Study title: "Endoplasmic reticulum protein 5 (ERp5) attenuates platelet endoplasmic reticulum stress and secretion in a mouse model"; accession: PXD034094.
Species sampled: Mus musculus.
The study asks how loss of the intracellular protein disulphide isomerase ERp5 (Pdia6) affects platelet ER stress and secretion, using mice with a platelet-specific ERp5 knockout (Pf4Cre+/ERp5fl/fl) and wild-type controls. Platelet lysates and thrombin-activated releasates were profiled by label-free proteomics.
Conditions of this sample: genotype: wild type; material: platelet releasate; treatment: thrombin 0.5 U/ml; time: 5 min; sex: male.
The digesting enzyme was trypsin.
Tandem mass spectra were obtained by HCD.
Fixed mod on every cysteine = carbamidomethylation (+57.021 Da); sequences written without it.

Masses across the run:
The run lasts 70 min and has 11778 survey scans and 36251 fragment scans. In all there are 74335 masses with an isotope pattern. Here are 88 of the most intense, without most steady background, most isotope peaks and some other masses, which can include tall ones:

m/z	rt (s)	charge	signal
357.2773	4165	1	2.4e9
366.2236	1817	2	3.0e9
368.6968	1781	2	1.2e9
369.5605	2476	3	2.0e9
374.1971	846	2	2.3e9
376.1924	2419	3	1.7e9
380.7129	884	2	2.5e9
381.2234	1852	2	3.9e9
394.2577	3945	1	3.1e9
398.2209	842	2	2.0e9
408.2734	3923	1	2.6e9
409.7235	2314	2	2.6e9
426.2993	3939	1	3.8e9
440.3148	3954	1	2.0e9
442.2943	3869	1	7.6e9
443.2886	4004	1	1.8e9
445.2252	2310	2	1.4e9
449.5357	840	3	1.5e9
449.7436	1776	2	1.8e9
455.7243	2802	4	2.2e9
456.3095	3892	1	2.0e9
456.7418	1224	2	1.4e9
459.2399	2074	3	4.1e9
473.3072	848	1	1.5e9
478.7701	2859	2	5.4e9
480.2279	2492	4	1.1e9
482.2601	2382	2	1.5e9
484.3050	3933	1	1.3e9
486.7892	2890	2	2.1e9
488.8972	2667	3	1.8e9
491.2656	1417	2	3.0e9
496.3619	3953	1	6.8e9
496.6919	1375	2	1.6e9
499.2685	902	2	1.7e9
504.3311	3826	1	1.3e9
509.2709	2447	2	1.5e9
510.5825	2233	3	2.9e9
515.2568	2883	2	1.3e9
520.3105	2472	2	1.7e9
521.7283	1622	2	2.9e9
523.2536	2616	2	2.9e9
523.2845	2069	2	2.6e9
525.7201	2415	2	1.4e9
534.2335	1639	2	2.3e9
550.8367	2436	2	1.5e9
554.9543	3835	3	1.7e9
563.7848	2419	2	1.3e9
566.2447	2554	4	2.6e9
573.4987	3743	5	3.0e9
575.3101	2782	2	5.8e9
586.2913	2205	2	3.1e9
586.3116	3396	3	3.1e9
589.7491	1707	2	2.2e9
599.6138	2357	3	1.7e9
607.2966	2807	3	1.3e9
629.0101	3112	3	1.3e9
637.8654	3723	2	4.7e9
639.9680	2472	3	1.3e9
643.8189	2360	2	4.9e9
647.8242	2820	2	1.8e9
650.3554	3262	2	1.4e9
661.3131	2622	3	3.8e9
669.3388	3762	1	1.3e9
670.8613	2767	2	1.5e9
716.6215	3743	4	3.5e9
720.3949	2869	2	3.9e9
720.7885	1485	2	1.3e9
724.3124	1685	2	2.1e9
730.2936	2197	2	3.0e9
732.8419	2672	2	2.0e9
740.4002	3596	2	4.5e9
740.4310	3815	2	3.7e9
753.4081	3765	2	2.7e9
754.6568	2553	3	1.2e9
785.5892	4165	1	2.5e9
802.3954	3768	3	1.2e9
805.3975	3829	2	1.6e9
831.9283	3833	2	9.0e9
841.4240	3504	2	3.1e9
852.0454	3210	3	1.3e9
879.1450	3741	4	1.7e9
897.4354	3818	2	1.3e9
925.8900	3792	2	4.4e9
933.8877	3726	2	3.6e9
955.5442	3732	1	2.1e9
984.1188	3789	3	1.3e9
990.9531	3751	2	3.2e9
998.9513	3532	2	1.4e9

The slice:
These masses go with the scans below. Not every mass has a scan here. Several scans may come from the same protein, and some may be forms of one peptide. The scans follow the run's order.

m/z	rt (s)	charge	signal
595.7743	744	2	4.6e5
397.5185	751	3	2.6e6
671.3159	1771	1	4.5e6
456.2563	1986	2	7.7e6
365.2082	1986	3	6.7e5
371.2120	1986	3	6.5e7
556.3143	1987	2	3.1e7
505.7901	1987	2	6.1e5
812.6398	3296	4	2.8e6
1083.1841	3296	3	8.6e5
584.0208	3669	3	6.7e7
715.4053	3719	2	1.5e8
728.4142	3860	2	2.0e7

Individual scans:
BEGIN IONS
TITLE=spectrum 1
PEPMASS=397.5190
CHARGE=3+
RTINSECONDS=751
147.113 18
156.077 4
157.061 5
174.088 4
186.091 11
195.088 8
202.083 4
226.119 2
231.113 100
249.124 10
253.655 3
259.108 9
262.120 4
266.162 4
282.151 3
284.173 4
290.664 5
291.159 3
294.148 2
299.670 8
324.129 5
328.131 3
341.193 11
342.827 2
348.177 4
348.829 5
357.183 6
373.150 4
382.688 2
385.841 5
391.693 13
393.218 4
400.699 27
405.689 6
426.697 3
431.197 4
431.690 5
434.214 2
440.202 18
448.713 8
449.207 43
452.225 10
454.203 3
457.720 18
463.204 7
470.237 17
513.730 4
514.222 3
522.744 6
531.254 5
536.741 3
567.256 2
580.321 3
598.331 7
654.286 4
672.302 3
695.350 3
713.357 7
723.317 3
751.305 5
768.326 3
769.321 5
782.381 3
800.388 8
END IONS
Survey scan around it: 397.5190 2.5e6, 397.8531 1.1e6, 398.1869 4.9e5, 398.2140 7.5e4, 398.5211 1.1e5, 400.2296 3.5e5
Marked peaks:
147.11 → y1
174.09 → internal NS-CO
195.09 → internal GH
202.08 → internal NS
249.12 → a2
259.11 → b2-H2O
262.12 → internal FN
266.16 → y2-H2O
284.17 → y2
290.66 → y5-H2O 2+
291.16 → y5-NH3 2+
299.67 → y5 2+
324.13 → internal EGH
341.19 → y3
348.18 → y6-H2O 2+
357.18 → y6 2+
373.15 → b3-H2O
391.69 → y7-H2O 2+
400.70 → y7 2+
448.71 → y8-H2O 2+
449.21 → y8-NH3 2+
452.23 → y4-H2O
457.72 → y8 2+
470.24 → y4
522.74 → y9-NH3 2+
531.25 → y9 2+
580.32 → y5-H2O
598.33 → y5
695.35 → y6-H2O
713.36 → y6
782.38 → y7-H2O
800.39 → y7
Putative peptide: EFNSDKEGHK
P(correct): 0.99
Close rivals: none

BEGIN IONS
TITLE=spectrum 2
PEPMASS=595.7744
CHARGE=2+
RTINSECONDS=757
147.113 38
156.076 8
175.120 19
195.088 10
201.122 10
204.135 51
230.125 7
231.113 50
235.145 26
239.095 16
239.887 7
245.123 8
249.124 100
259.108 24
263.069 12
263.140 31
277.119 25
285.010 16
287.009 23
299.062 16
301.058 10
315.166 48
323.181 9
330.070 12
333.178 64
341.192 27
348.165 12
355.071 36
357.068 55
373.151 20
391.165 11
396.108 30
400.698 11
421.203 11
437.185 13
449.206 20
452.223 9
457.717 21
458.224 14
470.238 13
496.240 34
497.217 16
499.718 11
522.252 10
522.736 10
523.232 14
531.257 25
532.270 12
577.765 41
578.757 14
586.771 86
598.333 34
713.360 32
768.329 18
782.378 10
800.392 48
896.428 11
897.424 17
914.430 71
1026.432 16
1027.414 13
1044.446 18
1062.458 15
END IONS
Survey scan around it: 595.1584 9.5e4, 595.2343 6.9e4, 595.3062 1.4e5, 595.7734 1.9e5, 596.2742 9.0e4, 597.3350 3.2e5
The same neutral mass as scan 1, in a different charge state and at about the same time. The peaks in common include scan 1's y3, y4, y5, y6, y7, y7 2+, y8 2+ and y9 2+.
Marked peaks:
147.11 → y1
195.09 → internal GH
249.12 → a2
259.11 → b2-H2O
277.12 → b2
315.17 → internal KEG
323.18 → y3-H2O
341.19 → y3
373.15 → b3-H2O
391.17 → b3
400.70 → y7 2+
449.21 → y8-NH3 2+
452.22 → y4-H2O
457.72 → y8 2+
470.24 → y4
522.25 → y9-H2O 2+
522.74 → y9-NH3 2+
531.26 → y9 2+
586.77 → parent-H2O 2+
598.33 → y5
713.36 → y6
782.38 → y7-H2O
800.39 → y7
896.43 → y8-H2O
914.43 → y8
1026.43 → b9-H2O
1027.41 → b9-NH3
1044.45 → b9
Putative peptide: EFNSDKEGHK
P(correct): 0.99
Close rivals: none

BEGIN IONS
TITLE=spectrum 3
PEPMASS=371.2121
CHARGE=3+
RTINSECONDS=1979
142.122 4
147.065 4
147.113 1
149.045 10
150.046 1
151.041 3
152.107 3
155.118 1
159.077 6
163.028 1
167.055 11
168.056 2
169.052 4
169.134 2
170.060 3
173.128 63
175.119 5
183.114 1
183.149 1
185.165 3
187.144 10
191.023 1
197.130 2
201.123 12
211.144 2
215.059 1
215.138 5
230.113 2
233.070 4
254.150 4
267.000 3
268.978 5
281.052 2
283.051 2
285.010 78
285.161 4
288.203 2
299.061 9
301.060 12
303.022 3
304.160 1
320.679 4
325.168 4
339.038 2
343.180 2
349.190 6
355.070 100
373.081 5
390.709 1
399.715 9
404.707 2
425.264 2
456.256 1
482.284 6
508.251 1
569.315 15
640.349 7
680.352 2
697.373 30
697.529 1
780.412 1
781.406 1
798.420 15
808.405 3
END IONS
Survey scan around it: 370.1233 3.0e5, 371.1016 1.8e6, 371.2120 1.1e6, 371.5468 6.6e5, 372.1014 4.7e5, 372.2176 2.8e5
Marked peaks:
173.13 → a2
175.12 → y1
183.11 → b2-H2O
201.12 → b2
230.11 → internal TGA
285.16 → y5 2+
288.20 → y2
320.68 → y6 2+
349.19 → y7 2+
390.71 → y8-H2O 2+
399.72 → y8 2+
425.26 → y3
456.26 → y9 2+
482.28 → y4
569.32 → y5
640.35 → y6
680.35 → y7-NH3
697.37 → y7
780.41 → y8-H2O
798.42 → y8
Putative peptide: TVLTGASGHLR
P(correct): 0.99
Close rivals: none

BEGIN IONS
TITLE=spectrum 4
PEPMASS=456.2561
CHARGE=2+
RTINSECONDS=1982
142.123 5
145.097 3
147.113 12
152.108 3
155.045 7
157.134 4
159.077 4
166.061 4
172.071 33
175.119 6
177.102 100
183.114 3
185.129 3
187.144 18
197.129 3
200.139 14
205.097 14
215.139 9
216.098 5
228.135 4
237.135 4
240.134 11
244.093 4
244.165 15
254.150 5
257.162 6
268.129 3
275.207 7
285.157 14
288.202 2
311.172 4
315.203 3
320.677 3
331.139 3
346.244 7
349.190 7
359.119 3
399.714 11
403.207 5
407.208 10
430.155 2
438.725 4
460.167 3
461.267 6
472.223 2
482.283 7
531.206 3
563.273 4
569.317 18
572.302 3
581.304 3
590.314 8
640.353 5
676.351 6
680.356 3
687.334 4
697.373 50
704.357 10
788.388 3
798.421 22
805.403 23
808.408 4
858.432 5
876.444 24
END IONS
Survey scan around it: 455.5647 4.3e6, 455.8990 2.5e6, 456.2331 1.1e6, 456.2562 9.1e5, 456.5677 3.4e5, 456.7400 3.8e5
Compared with scan 3, this peptide measures about 200.12 Da lighter. The two peak together, so the shorter may have broken off the longer in the ion source. Shared peaks include that scan's y5, y5 2+, y6, y6 2+, y7, y7 2+, y8 and y8 2+.
Marked peaks:
175.12 → y1
187.14 → a2
197.13 → b2-H2O
215.14 → b2
216.10 → internal GAS
244.17 → a3
254.15 → b3-H2O
285.16 → y5 2+
288.20 → y2
320.68 → y6 2+
349.19 → y7 2+
399.71 → y8 2+
482.28 → y4
569.32 → y5
640.35 → y6
697.37 → y7
798.42 → y8
Putative peptide: LTGASGHLR
P(correct): 0.99
Close rivals: none

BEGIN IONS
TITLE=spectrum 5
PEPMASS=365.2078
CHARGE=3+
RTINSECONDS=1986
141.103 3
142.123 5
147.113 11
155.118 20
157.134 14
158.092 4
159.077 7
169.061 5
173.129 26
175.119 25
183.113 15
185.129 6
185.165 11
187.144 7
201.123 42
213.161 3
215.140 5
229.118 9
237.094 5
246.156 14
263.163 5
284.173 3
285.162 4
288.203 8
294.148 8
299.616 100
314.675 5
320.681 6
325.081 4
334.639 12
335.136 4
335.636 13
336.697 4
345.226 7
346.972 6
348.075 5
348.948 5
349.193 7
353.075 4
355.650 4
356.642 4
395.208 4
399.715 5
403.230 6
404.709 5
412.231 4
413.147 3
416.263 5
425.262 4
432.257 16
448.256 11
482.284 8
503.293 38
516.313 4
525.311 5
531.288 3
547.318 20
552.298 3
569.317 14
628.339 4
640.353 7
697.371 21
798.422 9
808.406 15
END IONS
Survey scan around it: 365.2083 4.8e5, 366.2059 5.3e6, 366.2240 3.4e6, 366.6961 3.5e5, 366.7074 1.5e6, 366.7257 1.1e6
Compared with scan 3, this peptide measures about 18.01 Da lighter. Shared peaks include scan 3's y5, y5 2+, y6, y6 2+, y7, y7 2+, y8 and y8 2+. Shifted by that mass: that scan's b2 to 183.11.
Marked peaks:
155.12 → a2
158.09 → y1-NH3
175.12 → y1
183.11 → b2
285.16 → y5 2+
288.20 → y2
320.68 → y6 2+
349.19 → y7 2+
399.72 → y8 2+
425.26 → y3
482.28 → y4
569.32 → y5
640.35 → y6
697.37 → y7
798.42 → y8
Putative peptide: T[-18.0106]VLTGASGHLR
P(correct): 0.80
Close rivals: none

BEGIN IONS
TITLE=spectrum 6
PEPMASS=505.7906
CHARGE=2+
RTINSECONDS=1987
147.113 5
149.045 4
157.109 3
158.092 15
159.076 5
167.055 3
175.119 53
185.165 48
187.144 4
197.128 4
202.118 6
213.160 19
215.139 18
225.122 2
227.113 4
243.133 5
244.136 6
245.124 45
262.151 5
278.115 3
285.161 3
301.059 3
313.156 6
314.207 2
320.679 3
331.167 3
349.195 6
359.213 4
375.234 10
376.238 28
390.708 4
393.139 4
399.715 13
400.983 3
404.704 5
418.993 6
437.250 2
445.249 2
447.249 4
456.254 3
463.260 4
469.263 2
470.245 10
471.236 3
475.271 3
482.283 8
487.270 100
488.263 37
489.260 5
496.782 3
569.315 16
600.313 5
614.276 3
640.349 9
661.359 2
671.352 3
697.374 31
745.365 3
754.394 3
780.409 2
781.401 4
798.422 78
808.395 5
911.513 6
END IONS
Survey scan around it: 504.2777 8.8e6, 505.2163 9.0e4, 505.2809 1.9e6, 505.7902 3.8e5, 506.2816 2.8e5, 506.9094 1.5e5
Compared with scan 4, the neutral mass is about 99.07 Da heavier. The two peak together, so the shorter may have broken off the longer in the ion source. Shared peaks include scan 4's y4, y5, y5 2+, y6, y6 2+, y7, y8 and y8 2+. Shifted by that mass: that scan's b2 to 314.21 (b3 here).
Marked peaks:
157.11 → y1-H2O
158.09 → y1-NH3
159.08 → internal TG
175.12 → y1
185.17 → a2
187.14 → internal LT-CO
197.13 → internal LT-H2O
213.16 → b2
215.14 → internal LT
285.16 → y5 2+
314.21 → b3
320.68 → y6 2+
390.71 → y8-H2O 2+
399.72 → y8 2+
447.25 → y9-H2O 2+
456.25 → y9 2+
482.28 → y4
496.78 → parent-H2O 2+
569.32 → y5
640.35 → y6
697.37 → y7
780.41 → y8-H2O
781.40 → y8-NH3
798.42 → y8
911.51 → y9
Putative peptide: VLTGASGHLR
P(correct): 0.99
Close rivals: none

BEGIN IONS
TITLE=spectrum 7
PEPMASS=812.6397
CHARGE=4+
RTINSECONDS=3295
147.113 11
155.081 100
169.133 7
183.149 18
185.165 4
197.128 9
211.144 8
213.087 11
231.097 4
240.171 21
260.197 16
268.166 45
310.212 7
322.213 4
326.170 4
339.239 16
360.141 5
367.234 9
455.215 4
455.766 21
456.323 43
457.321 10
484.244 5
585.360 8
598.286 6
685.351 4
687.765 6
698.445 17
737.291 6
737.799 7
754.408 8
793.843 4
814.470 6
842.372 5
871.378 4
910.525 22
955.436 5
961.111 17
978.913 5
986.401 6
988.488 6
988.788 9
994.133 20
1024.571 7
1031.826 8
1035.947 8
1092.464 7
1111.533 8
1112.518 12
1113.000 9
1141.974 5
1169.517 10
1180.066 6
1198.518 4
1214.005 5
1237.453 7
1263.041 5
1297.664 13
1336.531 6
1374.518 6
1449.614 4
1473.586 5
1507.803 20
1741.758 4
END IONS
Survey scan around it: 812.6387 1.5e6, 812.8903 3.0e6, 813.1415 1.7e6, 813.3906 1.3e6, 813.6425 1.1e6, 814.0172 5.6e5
Marked peaks:
147.11 → y1
155.08 → b2
169.13 → internal PV-CO
183.15 → internal PI-CO
197.13 → internal PV
211.14 → internal PI
213.09 → internal PD
231.10 → internal TE
240.17 → a3
260.20 → y2
268.17 → b3
310.21 → internal PIV
326.17 → internal PDL
339.24 → a4
360.14 → internal TEE
367.23 → b4
455.22 → internal PDLE
455.77 → y8 2+
456.32 → y4
484.24 → internal PISAD
585.36 → y5
598.29 → internal PISADN
698.45 → y6
754.41 → y14 2+
910.53 → y8
961.11 → y25 3+
994.13 → y26 3+
1024.57 → y9
1031.83 → y27 3+
1111.53 → y20 2+
1169.52 → b21 2+
1180.07 → y21 2+
1297.66 → y12
1507.80 → y14
Putative peptide: GPIVTEEYHCASCVHPISADNPDLEPVLK
P(correct): 0.99
Close rivals: none

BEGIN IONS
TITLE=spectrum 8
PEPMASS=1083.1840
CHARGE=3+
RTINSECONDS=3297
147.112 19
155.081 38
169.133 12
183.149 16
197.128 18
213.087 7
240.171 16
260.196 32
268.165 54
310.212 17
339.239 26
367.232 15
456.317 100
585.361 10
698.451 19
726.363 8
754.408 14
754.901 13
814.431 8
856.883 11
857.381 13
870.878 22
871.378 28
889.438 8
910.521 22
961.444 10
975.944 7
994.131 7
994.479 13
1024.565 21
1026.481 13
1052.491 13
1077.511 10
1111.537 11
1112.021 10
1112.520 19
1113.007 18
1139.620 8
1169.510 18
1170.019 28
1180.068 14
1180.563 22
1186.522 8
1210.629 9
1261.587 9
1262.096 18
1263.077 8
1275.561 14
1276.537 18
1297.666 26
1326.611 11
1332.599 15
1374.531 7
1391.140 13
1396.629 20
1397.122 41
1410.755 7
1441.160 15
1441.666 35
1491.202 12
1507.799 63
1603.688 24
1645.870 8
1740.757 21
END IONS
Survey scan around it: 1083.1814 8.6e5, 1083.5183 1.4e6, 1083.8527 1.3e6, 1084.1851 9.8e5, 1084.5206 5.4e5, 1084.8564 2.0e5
Same neutral mass as scan 7, in a different charge state and at about the same time. Shared peaks include scan 7's y8, y9, y12, y14, y14 2+, y20 2+, y21 2+ and y26 3+.
Marked peaks:
147.11 → y1
155.08 → b2
169.13 → internal PV-CO
197.13 → internal PV
213.09 → internal PD
240.17 → a3
260.20 → y2
268.17 → b3
310.21 → internal PIV
339.24 → a4
367.23 → b4
456.32 → y4
585.36 → y5
698.45 → y6
726.36 → b7
754.41 → y14 2+
814.43 → y15-NH3 2+
870.88 → b15 2+
871.38 → b15 2+ isotope
889.44 → b8
910.52 → y8
975.94 → b17 2+
994.13 → y26 3+
1024.57 → y9
1026.48 → b9
1077.51 → parent-NH3 3+
1111.54 → y20 2+
1169.51 → b21 2+
1170.02 → b21 2+ isotope
1180.07 → y21 2+
1180.56 → y21 2+ isotope
1186.52 → b10
1210.63 → y11
1261.59 → y22 2+
1262.10 → y22 2+ isotope
1275.56 → b23 2+
1297.67 → y12
1396.63 → b25 2+
1397.12 → b25 2+ isotope
1410.76 → y13
1441.16 → y25 2+
1441.67 → y25 2+ isotope
1507.80 → y14
1603.69 → b14
1740.76 → b15
Putative peptide: GPIVTEEYHCASCVHPISADNPDLEPVLK
P(correct): 0.99
Close rivals: none

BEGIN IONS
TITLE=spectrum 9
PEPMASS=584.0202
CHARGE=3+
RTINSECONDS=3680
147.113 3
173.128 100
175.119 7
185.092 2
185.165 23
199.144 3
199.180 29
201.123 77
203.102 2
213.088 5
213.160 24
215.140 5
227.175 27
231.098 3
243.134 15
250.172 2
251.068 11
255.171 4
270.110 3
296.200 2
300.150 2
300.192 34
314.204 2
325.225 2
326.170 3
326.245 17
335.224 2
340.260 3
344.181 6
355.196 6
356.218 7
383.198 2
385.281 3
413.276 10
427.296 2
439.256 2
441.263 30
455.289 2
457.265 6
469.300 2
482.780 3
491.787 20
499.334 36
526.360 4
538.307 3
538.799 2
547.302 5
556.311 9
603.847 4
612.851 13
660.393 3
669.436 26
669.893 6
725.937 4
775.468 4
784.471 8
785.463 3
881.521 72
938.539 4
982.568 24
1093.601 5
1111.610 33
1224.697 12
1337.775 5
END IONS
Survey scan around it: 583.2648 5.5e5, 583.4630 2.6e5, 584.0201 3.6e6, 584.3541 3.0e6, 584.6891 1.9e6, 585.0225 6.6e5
Marked peaks:
173.13 → a2
175.12 → y1
185.09 → internal PD-CO
185.17 → internal VI-CO
199.14 → internal VV
199.18 → internal IL-CO
201.12 → b2
203.10 → internal ET-CO
213.09 → internal PD
213.16 → internal VI
215.14 → internal IE-CO
227.18 → internal IL
231.10 → internal ET
243.13 → internal IE
250.17 → y4 2+
270.11 → internal PDG
300.19 → b3
325.23 → internal PVK
326.17 → internal IET-H2O
326.25 → internal VIL
335.22 → y6 2+
340.26 → internal ILI
344.18 → internal IET
356.22 → internal LIE
385.28 → a4
413.28 → b4
441.26 → y8 2+
457.27 → internal LIET
469.30 → internal ILIE
482.78 → y9-H2O 2+
491.79 → y9 2+
499.33 → y4
526.36 → b5
547.30 → y10-H2O 2+
556.31 → y10 2+
603.85 → y11-H2O 2+
612.85 → y11 2+
660.39 → y12-H2O 2+
669.44 → y6
725.94 → y13 2+
775.47 → y14 2+
784.47 → y7
881.52 → y8
982.57 → y9
1093.60 → y10-H2O
1111.61 → y10
1224.70 → y11
1337.78 → y12
Putative peptide: TVVILIETPDGIPVKR
P(correct): 0.99
Close rivals: none

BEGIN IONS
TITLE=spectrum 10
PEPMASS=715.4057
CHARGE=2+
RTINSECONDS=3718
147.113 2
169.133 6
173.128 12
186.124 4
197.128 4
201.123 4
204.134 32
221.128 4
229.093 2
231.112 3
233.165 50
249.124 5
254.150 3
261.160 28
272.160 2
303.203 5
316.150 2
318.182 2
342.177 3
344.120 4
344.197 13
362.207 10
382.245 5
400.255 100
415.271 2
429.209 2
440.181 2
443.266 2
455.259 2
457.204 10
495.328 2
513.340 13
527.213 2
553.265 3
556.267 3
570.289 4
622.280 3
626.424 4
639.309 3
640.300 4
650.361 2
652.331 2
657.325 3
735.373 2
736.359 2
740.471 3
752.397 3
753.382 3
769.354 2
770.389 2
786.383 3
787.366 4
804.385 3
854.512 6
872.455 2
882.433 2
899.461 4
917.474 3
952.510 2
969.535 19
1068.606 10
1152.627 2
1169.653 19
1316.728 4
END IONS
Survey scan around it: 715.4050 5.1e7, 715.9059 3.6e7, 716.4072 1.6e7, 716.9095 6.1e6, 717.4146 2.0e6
Marked peaks:
147.11 → y1
169.13 → internal PV-CO
173.13 → internal TV-CO
186.12 → y2-H2O
197.13 → internal PV
201.12 → internal TV
204.13 → y2
221.13 → internal FT-CO
229.09 → internal NN
231.11 → internal FT-H2O
233.17 → a2
249.12 → internal FT
254.15 → internal PVG
261.16 → b2
303.20 → y3
316.15 → internal TVD
342.18 → internal NNL
344.12 → internal DNN
344.20 → b3-H2O
362.21 → b3
382.25 → y4-H2O
400.26 → y4
443.27 → b4-H2O
455.26 → internal NNLL
457.20 → internal DNNL
513.34 → y5
626.42 → y6
740.47 → y7
786.38 → b7-H2O
787.37 → b7-NH3
804.39 → b7
854.51 → y8
899.46 → b8-H2O
917.47 → b8
952.51 → y9-NH3
969.54 → y9
1068.61 → y10
1152.63 → y11-NH3
1169.65 → y11
1316.73 → y12
Putative peptide: IFTVDNNLLPVGK
P(correct): 0.99
Close rivals: none

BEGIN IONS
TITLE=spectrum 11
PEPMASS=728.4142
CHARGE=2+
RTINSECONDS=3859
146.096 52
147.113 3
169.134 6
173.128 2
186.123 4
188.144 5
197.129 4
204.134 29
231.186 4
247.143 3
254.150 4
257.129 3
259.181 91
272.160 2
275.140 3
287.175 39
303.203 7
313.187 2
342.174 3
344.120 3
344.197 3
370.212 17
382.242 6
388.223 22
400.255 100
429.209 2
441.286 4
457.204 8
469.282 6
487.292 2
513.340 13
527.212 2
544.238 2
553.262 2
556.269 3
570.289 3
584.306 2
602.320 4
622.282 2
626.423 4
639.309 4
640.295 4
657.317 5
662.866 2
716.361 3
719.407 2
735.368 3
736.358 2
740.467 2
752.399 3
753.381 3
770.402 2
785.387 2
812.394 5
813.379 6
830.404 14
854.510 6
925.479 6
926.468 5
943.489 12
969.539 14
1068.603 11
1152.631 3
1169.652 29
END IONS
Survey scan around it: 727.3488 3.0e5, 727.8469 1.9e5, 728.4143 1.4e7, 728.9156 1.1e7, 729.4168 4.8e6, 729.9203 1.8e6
Against scan 10, the neutral mass is about 26.02 Da heavier. Recurring here: that scan's y4, y5, y6, y7, y8, y9, y10 and y11. Shifted by that mass: scan 10's b2 to 287.18, b3 to 388.22, b7 to 830.40, b8 to 943.49.
Marked peaks:
147.11 → y1
169.13 → internal PV-CO
186.12 → y2-H2O
197.13 → internal PV
204.13 → y2
254.15 → internal PVG
259.18 → a2
287.18 → b2
303.20 → y3
342.17 → internal NNL
344.12 → internal DNN
370.21 → b3-H2O
382.24 → y4-H2O
388.22 → b3
400.26 → y4
457.20 → internal DNNL
469.28 → b4-H2O
487.29 → b4
513.34 → y5
584.31 → b5-H2O
602.32 → b5
626.42 → y6
716.36 → b6
719.41 → parent-H2O 2+
740.47 → y7
812.39 → b7-H2O
813.38 → b7-NH3
830.40 → b7
854.51 → y8
925.48 → b8-H2O
926.47 → b8-NH3
943.49 → b8
969.54 → y9
1068.60 → y10
1152.63 → y11-NH3
1169.65 → y11
Putative peptide: [+26.0157]-IFTVDNNLLPVGK
P(correct): 0.65
Close rivals: none

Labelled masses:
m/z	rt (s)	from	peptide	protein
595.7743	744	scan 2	EFNSDKEGHK	C3
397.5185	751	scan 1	EFNSDKEGHK	C3
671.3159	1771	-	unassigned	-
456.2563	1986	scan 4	LTGASGHLR	C3
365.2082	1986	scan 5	T[-18.0106]VLTGASGHLR (uncertain)	C3, if the peptide is right
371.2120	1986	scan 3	TVLTGASGHLR	C3
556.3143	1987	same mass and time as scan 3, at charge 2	TVLTGASGHLR	C3
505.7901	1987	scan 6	VLTGASGHLR	C3
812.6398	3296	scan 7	GPIVTEEYHCASCVHPISADNPDLEPVLK	Kng2
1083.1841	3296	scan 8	GPIVTEEYHCASCVHPISADNPDLEPVLK	Kng2
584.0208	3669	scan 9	TVVILIETPDGIPVKR	C3
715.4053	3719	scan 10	IFTVDNNLLPVGK	C3
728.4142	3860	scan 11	[+26.0157]-IFTVDNNLLPVGK (uncertain)	C3, if the peptide is right

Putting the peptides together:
- Scans 1, 2, 3, 4, 6, 9 and 10: 6 peptides of Complement C3 (C3, P01027). These scans cover residues 75-85, 96-105 and 150-178 of its 1663 residues. Scans 5 and 11 may belong here too.